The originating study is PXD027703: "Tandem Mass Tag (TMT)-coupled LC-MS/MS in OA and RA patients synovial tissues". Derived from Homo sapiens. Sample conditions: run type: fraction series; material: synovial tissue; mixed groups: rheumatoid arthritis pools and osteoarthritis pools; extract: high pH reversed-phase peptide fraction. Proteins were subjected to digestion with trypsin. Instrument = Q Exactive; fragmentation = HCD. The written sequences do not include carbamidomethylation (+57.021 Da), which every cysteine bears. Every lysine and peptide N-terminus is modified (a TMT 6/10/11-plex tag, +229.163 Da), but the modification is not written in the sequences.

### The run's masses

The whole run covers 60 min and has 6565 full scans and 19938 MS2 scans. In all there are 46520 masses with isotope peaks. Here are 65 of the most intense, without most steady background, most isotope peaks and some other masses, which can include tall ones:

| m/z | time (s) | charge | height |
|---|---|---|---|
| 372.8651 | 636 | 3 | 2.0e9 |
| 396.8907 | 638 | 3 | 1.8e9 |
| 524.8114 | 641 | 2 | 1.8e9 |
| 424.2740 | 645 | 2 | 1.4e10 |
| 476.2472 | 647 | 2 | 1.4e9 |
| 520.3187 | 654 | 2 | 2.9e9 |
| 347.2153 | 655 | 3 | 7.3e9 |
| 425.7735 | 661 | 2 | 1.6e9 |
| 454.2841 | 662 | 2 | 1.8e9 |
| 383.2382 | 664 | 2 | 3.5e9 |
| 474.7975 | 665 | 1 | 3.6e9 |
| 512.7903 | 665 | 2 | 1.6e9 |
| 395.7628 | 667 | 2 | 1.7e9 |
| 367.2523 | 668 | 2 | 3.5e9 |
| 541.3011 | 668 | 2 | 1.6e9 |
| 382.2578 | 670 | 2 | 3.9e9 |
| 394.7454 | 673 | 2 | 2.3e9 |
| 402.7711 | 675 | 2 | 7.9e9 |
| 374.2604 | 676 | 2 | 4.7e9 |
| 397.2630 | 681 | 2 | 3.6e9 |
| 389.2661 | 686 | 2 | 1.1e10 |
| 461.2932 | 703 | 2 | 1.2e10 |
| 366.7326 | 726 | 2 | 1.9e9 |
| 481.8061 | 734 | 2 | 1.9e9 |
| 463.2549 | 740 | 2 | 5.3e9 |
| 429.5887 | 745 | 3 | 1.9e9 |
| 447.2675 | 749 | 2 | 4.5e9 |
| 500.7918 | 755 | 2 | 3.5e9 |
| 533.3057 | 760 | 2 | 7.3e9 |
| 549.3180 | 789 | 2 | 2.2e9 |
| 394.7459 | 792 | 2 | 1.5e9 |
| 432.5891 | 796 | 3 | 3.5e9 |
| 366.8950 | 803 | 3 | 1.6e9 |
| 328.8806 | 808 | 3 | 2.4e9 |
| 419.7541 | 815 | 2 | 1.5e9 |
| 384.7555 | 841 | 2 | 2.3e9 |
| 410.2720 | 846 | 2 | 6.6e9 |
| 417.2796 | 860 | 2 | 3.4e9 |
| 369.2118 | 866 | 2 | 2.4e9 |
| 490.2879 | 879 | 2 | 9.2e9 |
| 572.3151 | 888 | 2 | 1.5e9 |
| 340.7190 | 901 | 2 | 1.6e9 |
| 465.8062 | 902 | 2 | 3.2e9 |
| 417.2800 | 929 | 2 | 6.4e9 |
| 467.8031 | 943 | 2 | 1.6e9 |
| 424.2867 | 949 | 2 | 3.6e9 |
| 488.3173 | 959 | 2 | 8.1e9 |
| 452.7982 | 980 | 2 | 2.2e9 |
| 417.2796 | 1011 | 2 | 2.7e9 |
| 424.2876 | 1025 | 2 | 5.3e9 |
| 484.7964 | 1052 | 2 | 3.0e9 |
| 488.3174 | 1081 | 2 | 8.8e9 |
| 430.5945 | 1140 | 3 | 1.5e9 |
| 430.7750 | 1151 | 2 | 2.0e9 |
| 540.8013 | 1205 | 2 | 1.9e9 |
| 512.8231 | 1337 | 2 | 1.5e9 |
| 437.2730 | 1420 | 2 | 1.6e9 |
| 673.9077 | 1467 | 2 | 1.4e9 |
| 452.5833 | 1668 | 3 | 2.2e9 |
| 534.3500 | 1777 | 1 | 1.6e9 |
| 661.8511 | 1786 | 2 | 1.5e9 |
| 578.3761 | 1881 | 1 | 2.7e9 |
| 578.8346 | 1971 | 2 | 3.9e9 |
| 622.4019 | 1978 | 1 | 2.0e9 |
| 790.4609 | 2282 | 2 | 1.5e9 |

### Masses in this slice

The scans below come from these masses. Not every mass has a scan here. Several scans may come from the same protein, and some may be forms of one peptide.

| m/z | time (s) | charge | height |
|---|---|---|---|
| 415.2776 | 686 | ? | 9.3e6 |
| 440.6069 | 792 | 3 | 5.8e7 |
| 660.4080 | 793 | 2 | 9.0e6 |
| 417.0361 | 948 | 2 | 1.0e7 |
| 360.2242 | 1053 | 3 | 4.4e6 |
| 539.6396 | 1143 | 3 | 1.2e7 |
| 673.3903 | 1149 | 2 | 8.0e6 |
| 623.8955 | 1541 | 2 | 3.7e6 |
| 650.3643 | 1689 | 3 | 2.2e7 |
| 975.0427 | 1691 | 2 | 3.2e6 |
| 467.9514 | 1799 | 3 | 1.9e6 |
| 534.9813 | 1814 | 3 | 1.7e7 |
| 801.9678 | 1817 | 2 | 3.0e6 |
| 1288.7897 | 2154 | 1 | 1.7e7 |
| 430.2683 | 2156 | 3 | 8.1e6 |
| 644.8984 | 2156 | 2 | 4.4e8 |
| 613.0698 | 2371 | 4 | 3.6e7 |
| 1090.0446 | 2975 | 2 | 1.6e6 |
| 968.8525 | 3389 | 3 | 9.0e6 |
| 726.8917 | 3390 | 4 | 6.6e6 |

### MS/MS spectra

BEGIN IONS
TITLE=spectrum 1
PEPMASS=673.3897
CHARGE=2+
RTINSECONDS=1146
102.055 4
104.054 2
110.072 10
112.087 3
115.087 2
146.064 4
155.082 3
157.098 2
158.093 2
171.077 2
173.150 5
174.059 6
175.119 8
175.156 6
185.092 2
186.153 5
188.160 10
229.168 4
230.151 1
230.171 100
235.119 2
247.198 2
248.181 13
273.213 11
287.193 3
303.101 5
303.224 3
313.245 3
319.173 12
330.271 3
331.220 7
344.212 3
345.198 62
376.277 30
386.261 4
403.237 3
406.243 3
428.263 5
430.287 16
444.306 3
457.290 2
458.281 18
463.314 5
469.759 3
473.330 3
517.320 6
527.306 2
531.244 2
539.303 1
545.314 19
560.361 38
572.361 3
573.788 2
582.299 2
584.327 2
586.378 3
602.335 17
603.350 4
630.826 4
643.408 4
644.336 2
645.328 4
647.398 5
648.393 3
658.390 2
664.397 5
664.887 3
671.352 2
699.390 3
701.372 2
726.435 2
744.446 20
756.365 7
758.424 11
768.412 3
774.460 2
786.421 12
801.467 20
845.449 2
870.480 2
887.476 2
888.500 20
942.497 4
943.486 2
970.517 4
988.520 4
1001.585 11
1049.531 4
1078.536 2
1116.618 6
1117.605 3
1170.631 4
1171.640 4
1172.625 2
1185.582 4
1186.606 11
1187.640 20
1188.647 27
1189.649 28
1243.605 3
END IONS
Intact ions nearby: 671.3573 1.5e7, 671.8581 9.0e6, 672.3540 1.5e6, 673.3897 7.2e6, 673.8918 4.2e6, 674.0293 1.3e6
Fragment ions: 230.171 [tag ion], 345.198 [b1], 560.361 [y3], 376.277 [y1], 888.500 [y7], 744.446 [y5], 801.467 [y6], 545.314 [b3], 458.281 [b2], 602.335 [b4], 430.287 [a2], 786.421 [b6], 758.424 [a6], 1001.585 [y8], 517.320 [a3], 647.398 [y4], 699.390 [b5], 768.412 [b6-H2O], 155.082 [int(GP)], 584.327 [b4-H2O], 185.092 [int(PS)], 726.435 [y5-H2O], 527.306 [b3-H2O], 157.098 [int(PS-CO)]
Sequences that fit:
  DISGPSPSK: 0.99

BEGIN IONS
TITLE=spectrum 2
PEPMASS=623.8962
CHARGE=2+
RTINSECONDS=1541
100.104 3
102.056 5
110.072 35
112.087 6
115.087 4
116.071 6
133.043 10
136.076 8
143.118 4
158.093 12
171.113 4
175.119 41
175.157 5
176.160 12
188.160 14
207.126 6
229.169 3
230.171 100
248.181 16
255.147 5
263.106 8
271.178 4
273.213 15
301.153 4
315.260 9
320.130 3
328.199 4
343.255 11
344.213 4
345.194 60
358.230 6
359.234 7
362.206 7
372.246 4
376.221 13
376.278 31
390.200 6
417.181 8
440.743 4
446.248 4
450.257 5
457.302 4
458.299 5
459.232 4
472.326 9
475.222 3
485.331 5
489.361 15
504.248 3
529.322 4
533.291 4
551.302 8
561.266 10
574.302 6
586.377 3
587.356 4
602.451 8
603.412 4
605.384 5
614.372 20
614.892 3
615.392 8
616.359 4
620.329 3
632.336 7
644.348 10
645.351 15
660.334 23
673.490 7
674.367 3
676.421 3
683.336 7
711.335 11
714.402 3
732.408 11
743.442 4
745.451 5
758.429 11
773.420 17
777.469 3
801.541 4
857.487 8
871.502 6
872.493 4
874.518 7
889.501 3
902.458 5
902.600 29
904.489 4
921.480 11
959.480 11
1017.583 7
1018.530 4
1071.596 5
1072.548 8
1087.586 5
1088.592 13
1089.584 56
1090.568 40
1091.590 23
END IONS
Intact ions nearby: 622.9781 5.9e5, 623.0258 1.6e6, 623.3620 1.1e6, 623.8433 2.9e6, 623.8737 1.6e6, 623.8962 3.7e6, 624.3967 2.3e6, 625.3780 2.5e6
Fragment ions: 230.171 [tag ion], 345.194 [b1], 376.278 [y1], 902.600 [y6], 489.361 [y2], 645.351 [b4], 758.429 [b5], 472.326 [y2-NH3], 615.392 [precursor-NH3++], 602.451 [y3], 673.490 [y4], 871.502 [b6], 574.302 [b3], 801.541 [y5], 446.248 [b2], 614.892 [precursor-H2O++]
Sequences that fit:
  N[Deamidated]TQAILK: 0.99

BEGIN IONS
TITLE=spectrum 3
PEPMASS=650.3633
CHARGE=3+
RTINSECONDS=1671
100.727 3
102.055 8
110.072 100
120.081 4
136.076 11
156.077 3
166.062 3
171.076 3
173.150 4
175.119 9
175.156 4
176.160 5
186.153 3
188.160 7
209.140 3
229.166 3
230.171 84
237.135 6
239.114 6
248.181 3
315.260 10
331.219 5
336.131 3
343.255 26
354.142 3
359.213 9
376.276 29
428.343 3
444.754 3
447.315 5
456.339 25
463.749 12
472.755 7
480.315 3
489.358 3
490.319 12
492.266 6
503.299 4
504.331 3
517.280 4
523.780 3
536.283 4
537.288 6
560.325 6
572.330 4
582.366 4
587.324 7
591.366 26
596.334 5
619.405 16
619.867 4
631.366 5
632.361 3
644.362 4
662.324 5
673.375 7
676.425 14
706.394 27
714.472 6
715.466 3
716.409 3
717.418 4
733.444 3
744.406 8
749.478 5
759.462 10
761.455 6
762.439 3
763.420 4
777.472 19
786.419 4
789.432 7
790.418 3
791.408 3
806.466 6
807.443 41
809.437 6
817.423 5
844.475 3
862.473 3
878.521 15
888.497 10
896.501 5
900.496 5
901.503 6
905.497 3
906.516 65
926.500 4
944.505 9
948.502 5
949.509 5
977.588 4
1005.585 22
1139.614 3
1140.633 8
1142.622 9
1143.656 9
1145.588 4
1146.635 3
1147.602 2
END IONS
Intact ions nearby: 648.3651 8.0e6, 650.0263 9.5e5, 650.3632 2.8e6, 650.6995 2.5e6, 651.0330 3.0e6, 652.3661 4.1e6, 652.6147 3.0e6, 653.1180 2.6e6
Fragment ions: 110.072 [imm H], 230.171 [tag ion], 906.516 [b6], 807.443 [y5], 376.276 [y1], 706.394 [y4], 343.255 [b1], 591.366 [y3], 456.339 [b2], 1005.585 [b7], 777.472 [b5], 619.405 [b3], 878.521 [a6], 676.425 [b4], 463.749 [y6-H2O++], 490.319 [y2], 136.076 [imm Y], 888.497 [b6-H2O], 759.462 [b5-H2O], 315.260 [a1], 944.505 [y6], 102.055 [imm E], 789.432 [y5-H2O], 472.755 [y6++], 237.135 [int(VH)], 239.114 [int(HT)], 749.478 [a5], 926.500 [y6-H2O], 644.362 [precursor-H2O+++], 977.588 [a7], 536.283 [y12+++], 790.418 [y5-NH3], 209.140 [int(VH-CO)], 336.131 [int(HTD-H2O)], 428.343 [a2], 354.142 [int(HTD)]
Sequences that fit:
  LLYGTEVHTDTNK: 0.99

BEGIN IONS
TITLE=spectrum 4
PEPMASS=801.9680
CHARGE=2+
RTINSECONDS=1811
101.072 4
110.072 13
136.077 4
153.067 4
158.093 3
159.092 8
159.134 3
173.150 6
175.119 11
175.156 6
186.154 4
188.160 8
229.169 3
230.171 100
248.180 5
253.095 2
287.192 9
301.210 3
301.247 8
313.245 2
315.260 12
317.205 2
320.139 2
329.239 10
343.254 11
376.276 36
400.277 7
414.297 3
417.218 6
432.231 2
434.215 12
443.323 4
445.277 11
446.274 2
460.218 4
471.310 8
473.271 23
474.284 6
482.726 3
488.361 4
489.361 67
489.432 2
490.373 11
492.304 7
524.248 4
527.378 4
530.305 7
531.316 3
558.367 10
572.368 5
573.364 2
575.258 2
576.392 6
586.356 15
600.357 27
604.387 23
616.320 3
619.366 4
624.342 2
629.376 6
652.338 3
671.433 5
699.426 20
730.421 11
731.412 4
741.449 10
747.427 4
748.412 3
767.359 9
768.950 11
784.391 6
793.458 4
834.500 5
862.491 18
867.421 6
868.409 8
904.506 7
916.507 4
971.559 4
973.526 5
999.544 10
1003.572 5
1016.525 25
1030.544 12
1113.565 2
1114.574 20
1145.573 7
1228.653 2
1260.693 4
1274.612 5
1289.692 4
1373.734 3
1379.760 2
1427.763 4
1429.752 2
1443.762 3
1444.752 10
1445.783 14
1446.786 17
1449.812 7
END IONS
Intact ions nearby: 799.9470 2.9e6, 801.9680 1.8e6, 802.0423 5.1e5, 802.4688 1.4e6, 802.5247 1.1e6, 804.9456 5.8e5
Fragment ions: 230.171 [tag ion], 489.361 [y2], 376.276 [y1], 600.357 [b4], 604.387 [y3], 1114.574 [b8], 699.426 [b5], 862.491 [b6], 110.072 [imm H], 315.260 [a1], 343.254 [b1], 999.544 [b7], 741.449 [y4], 471.310 [b3], 904.506 [y5], 400.277 [b2], 1003.572 [y6], 671.433 [a5], 971.559 [a7], 136.077 [imm Y], 1260.693 [y9], 443.323 [a3], 793.458 [precursor-NH3++]
Sequences that fit:
  IGAEVYHN[Deamidated]LK: 0.99

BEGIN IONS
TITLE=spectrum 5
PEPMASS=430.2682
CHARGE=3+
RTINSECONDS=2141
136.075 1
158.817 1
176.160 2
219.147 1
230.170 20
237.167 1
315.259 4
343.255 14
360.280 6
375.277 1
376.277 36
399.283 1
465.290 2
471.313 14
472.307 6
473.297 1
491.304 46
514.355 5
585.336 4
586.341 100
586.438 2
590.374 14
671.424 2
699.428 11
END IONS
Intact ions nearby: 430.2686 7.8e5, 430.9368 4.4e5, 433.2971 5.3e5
Fragment ions: 586.341 [b3], 491.304 [y2], 376.277 [y1], 230.170 [tag ion], 343.255 [b1], 471.313 [b2], 590.374 [y3], 699.428 [b4], 315.259 [a1], 473.297 [y2-H2O]
Sequences that fit:
  LQDLVDK: 0.99

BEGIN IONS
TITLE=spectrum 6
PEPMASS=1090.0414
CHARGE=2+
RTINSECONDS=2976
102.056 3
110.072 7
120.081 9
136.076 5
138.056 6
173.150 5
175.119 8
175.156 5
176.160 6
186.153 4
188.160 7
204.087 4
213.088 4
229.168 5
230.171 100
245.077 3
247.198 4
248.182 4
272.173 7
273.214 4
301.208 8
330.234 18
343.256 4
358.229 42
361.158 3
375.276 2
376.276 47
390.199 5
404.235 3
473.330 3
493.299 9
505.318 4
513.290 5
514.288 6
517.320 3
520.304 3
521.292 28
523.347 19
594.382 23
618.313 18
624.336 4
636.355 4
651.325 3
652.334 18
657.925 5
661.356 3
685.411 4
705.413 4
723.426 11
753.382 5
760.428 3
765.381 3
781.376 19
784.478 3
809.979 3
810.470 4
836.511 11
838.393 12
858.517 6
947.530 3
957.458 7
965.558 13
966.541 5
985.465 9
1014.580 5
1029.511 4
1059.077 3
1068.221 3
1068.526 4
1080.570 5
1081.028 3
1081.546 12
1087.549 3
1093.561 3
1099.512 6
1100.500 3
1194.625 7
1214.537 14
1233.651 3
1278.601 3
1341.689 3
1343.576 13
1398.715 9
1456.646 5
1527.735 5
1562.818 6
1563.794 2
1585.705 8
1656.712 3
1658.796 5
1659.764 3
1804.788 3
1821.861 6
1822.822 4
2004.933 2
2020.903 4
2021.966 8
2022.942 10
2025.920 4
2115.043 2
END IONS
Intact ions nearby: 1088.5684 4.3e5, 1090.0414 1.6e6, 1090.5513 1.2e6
Fragment ions: 230.171 [tag ion], 376.276 [y1], 358.229 [b1], 521.292 [b2], 594.382 [y3], 523.347 [y2], 781.376 [b4], 330.234 [a1], 652.334 [b3], 1214.537 [b8], 965.558 [y6], 1343.576 [b9], 838.393 [b5], 723.426 [y4], 836.511 [y5], 1398.715 [y10], 120.081 [imm F], 985.465 [b6], 493.299 [a2], 1585.705 [b11], 1194.625 [y8], 1821.861 [y13], 1099.512 [b7], 753.382 [a4], 136.076 [imm Y], 1080.570 [y7], 1658.796 [y12], 624.336 [a3], 705.413 [y4-H2O], 245.077 [int(DE)], 102.056 [imm E], 1081.028 [precursor-H2O++], 1341.689 [y9]
Sequences that fit:
  QYMEGFNDELEAFK: 0.99

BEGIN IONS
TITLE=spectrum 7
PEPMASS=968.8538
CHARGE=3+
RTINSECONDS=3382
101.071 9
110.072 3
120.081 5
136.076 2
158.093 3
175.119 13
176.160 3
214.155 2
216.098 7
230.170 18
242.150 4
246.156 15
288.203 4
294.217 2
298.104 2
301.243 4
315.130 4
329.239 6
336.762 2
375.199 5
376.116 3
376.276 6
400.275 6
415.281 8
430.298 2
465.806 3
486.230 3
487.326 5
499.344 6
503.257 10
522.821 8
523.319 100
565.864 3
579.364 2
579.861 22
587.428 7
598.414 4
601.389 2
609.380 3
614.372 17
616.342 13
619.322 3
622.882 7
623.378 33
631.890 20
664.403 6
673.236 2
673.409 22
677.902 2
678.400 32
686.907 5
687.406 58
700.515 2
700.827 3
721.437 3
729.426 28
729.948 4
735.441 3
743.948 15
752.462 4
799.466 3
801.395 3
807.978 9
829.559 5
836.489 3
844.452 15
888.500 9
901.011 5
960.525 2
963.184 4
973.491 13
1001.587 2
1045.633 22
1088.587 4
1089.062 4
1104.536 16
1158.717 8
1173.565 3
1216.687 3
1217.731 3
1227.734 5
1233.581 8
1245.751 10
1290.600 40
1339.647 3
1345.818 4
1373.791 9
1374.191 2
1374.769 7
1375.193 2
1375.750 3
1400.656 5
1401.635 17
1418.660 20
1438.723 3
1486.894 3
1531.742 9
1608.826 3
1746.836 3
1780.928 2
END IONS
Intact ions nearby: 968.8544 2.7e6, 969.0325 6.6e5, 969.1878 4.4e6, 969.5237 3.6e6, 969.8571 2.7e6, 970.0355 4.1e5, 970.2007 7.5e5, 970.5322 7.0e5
Fragment ions: 523.319 [b5++], 687.406 [b8++], 1290.600 [y11], 623.378 [b7++], 678.400 [b8-H2O++], 729.426 [y6], 1045.633 [b5], 579.861 [b6++], 1418.660 [y12], 230.170 [tag ion], 1401.635 [y12-NH3], 614.372 [b7-H2O++], 1104.536 [y9], 743.948 [b9++], 844.452 [y7], 246.156 [y2], 973.491 [y8], 175.119 [y1], 616.342 [y5], 1245.751 [b7], 503.257 [y4], 101.071 [imm Q], 1531.742 [y13], 807.978 [b10++], 415.281 [b3++], 1158.717 [b6], 1233.581 [y10], 216.098 [int(SQ)], 587.428 [b1], 1227.734 [b7-H2O], 829.559 [b3], 901.011 [b12++], 1400.656 [y12-H2O], 375.199 [y3], 242.150 [int(QI)], 963.184 [precursor-NH3+++], 315.130 [int(QGE)], 836.489 [b11++], 1486.894 [b9], 376.116 [int(MED)], 1746.836 [y15], 158.093 [y1-NH3], 486.230 [y4-NH3], 465.806 [b4++], 735.441 [b9-NH3++], 799.466 [b10-NH3++], 700.827 [y12-H2O++], 700.515 [b2], 294.217 [b1++], 214.155 [int(QI-CO)]
Sequences that fit:
  KLETDISQIQGEMEDIIQEAR: 0.99

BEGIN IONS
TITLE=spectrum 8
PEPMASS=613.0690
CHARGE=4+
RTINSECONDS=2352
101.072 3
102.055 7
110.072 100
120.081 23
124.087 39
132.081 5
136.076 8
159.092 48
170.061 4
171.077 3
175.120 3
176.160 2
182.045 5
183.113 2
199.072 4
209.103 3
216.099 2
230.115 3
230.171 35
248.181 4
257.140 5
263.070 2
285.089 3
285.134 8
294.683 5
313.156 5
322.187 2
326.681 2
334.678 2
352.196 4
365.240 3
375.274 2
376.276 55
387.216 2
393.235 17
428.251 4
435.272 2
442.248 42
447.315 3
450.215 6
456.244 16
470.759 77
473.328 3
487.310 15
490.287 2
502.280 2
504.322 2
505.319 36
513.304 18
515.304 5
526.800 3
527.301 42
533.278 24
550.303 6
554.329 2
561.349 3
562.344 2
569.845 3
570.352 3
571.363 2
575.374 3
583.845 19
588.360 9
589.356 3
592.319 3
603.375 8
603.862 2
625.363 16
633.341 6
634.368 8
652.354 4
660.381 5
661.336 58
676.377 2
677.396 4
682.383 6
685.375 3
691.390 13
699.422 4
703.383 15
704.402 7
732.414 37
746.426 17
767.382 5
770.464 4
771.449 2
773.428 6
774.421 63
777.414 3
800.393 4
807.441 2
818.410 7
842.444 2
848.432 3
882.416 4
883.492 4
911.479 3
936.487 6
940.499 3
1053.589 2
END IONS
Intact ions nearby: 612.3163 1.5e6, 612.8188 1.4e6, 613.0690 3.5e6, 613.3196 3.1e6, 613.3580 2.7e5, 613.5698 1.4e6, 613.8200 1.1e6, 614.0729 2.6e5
Fragment ions: no assignments
Sequences that fit: not identified

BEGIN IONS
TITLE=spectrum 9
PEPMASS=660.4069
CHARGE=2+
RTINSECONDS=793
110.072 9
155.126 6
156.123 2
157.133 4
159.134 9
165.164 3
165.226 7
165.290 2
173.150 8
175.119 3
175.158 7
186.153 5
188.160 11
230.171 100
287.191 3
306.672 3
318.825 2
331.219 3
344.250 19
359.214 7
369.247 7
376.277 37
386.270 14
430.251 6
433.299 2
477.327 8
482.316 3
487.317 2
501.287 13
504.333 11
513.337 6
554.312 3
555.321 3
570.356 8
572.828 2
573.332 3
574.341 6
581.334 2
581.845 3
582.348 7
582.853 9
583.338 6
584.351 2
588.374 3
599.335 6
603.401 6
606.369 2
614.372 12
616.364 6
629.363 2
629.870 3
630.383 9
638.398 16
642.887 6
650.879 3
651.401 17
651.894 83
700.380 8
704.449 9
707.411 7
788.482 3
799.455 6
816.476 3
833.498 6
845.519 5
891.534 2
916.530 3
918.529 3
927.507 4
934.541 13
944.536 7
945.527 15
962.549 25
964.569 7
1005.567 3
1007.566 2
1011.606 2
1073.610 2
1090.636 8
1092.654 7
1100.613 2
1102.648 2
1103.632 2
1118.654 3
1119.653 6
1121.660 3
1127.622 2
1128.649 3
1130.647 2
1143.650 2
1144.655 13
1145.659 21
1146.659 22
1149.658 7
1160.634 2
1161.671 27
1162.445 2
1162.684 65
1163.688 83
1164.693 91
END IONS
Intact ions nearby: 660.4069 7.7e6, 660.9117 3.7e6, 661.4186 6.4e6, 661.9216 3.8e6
Fragment ions: 230.171 [tag ion], 651.894 [precursor-NH3++], 376.277 [y1], 651.401 [precursor-H2O++], 386.270 [b1], 934.541 [y6], 504.333 [y2], 704.449 [y4], 700.380 [b4-NH3], 944.536 [b6], 833.498 [y5], 599.335 [b3-NH3], 603.401 [y3], 616.364 [b3], 799.455 [b5-NH3], 927.507 [b6-NH3], 916.530 [y6-H2O], 816.476 [b5], 788.482 [a5], 487.317 [b2]
Sequences that fit:
  RTETVQK: 0.99

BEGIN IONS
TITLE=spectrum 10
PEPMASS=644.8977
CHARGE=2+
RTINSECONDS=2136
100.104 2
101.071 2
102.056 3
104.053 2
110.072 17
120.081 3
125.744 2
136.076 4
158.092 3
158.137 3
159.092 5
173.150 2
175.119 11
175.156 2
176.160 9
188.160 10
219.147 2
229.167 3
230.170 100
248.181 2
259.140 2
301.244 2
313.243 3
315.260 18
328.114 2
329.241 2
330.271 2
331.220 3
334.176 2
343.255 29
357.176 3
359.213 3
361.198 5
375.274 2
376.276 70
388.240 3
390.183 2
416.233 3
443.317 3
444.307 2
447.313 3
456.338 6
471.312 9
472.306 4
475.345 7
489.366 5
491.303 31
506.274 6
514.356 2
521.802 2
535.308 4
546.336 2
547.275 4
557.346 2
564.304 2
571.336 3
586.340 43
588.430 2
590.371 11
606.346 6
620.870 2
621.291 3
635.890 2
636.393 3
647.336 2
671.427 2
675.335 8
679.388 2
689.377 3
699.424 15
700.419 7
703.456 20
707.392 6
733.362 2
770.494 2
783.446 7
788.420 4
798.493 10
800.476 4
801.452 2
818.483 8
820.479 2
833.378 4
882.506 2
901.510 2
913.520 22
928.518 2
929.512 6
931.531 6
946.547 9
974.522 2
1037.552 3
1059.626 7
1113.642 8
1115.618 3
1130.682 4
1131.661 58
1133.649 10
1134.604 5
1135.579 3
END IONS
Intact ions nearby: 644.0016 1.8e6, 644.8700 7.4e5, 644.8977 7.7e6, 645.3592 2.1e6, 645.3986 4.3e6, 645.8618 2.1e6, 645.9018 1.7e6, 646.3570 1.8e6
Same neutral mass as scan 5, at another charge and at about the same time. The peaks in common include that scan's b1, b2, b3, b4, y1, y2 and y3.
Fragment ions: 230.170 [tag ion], 376.276 [y1], 586.340 [b3], 491.303 [y2], 343.255 [b1], 913.520 [b6], 703.456 [y4], 315.260 [a1], 699.424 [b4], 590.371 [y3], 798.493 [b5], 946.547 [y6], 471.312 [b2], 818.483 [y5], 929.512 [y6-NH3], 800.476 [y5-H2O], 443.317 [a2], 357.176 [int(QDL)], 636.393 [precursor-H2O++ M+1], 671.427 [a4], 635.890 [precursor-H2O++], 770.494 [a5], 801.452 [y5-NH3], 101.071 [imm Q]
Sequences that fit:
  LQDLVDK: 0.99

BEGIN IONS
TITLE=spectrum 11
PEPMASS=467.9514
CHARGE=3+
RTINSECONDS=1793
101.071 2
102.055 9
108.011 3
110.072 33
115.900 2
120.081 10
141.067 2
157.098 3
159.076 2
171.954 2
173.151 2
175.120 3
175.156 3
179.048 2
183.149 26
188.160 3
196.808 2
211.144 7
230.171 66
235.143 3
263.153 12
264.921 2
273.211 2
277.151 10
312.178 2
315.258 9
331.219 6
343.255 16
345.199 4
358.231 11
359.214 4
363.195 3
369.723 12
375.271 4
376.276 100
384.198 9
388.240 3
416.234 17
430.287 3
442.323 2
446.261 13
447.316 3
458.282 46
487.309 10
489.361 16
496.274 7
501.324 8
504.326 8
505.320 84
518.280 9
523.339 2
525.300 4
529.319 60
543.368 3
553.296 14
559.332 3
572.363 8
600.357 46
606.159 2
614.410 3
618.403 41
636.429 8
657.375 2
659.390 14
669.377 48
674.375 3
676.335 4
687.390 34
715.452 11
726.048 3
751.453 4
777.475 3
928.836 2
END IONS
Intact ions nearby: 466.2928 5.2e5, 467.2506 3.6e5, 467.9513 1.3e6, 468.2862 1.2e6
Fragment ions: 376.276 [y1], 505.320 [y2], 230.171 [tag ion], 529.319 [b3], 669.377 [b5-H2O], 458.282 [b2], 600.357 [b4], 618.403 [y3], 687.390 [b5], 183.149 [int(PL-CO)], 343.255 [b1], 659.390 [a5], 715.452 [y4], 358.231 [y4++], 487.309 [y2-H2O], 102.055 [imm E], 315.258 [a1], 572.363 [a4], 501.324 [a3], 211.144 [int(PL)], 430.287 [a2], 141.067 [int(AS-H2O)], 159.076 [int(AS)]
Sequences that fit:
  IDAASPLEK: 0.99

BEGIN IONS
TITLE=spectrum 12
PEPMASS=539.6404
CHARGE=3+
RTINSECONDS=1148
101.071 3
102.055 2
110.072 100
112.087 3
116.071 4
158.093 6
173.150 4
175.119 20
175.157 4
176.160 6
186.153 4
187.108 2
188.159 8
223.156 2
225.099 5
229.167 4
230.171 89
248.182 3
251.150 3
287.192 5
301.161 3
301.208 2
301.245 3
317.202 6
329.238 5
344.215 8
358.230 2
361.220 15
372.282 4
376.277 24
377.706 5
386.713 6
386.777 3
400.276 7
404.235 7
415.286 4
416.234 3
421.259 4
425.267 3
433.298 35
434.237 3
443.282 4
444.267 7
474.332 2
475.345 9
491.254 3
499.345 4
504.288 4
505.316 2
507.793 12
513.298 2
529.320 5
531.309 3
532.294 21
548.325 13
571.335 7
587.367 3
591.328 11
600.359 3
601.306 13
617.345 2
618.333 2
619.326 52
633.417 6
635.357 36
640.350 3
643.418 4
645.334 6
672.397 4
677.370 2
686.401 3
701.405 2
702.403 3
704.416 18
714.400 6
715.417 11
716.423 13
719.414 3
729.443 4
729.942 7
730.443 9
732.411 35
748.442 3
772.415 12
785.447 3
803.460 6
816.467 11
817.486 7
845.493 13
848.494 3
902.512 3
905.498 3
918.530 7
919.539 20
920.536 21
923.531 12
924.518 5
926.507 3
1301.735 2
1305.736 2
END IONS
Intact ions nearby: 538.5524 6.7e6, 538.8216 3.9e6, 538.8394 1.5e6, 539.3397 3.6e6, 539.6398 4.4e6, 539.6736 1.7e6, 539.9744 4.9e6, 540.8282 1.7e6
Fragment ions: 110.072 [imm H], 230.171 [tag ion], 619.326 [b4], 635.357 [y4], 433.298 [y2], 732.411 [b5], 376.277 [y1], 532.294 [b3], 704.416 [a5], 548.325 [y3], 845.493 [b6], 772.415 [y5], 591.328 [a4], 404.235 [b2], 714.400 [b5-H2O], 317.202 [b1], 386.713 [y5++], 225.099 [int(HS)], 377.706 [y5-H2O++], 415.286 [y2-H2O], 251.150 [int(LH)], 101.071 [imm Q], 617.345 [y4-H2O], 223.156 [int(LH-CO)], 618.333 [y4-NH3]
Sequences that fit:
  SSQSLLHSDGK: 0.99

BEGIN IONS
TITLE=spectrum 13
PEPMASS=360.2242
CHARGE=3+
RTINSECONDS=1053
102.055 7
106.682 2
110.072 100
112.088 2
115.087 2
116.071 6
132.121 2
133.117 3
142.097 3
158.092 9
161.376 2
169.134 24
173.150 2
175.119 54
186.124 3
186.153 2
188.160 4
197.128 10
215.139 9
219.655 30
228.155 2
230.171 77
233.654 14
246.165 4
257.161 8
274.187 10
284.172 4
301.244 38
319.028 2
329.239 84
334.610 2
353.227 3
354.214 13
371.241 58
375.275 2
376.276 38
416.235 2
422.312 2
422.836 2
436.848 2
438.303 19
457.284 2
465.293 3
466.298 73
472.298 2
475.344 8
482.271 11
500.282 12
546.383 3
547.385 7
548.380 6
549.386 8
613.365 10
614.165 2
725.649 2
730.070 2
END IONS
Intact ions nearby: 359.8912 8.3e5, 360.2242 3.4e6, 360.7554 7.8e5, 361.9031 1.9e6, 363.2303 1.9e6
Fragment ions: 110.072 [imm H], 329.239 [b1], 230.171 [tag ion], 466.298 [b2], 371.241 [y3], 175.119 [y1], 301.244 [a1], 169.134 [int(PV-CO)], 438.303 [a2], 233.654 [b2++], 500.282 [y4], 482.271 [y4-H2O], 274.187 [y2], 197.128 [int(PV)], 613.365 [y5], 158.092 [y1-NH3], 257.161 [y2-NH3], 102.055 [imm E], 353.227 [y3-H2O], 186.124 [y3++], 112.088 [imm R-NH3]
Sequences that fit:
  VHLEPVR: 0.99

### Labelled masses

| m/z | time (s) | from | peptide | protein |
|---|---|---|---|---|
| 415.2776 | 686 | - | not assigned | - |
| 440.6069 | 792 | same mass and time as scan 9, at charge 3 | RTETVQK | CLIC1 |
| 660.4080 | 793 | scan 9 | RTETVQK | CLIC1 |
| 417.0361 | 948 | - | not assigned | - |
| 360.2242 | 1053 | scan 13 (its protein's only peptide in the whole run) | VHLEPVR | CPQ (rests on one peptide) |
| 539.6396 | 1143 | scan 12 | SSQSLLHSDGK | IGKV2D-29 (or a close relative) |
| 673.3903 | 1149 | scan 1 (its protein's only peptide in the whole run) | DISGPSPSK | APIP (rests on one peptide) |
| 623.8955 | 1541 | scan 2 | N[Deamidated]TQAILK | MYH1 |
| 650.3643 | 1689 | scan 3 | LLYGTEVHTDTNK | CLIC1 |
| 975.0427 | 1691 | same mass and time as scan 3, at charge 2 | LLYGTEVHTDTNK | CLIC1 |
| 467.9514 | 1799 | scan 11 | IDAASPLEK | ADH1A (or a close relative) |
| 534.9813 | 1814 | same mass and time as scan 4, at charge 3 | IGAEVYHN[Deamidated]LK | ENO1 |
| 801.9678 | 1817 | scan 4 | IGAEVYHN[Deamidated]LK | ENO1 |
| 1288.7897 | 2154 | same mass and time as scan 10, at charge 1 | LQDLVDK | MYH1 (or a close relative) |
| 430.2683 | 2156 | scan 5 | LQDLVDK | MYH1 (or a close relative) |
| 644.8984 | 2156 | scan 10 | LQDLVDK | MYH1 (or a close relative) |
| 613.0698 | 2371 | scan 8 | not assigned | - |
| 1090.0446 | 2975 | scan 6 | QYMEGFNDELEAFK | CDC37 |
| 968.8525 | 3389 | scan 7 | KLETDISQIQGEMEDIIQEAR | MYH1 |
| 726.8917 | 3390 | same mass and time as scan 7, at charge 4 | KLETDISQIQGEMEDIIQEAR | MYH1 |

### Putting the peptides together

- Scans 2, 5, 7 and 10: 3 peptides of Myosin-1 (MYH1, P12882). These scans cover residues 1649-1655, 1733-1753 and 1868-1874 of its 1939 residues. 1 of the peptides could also come from a close relative.
- Scans 3 and 9: 2 peptides of Chloride intracellular channel protein 1 (CLIC1, O00299). These scans cover residues 51-57 and 67-79 of its 241 residues.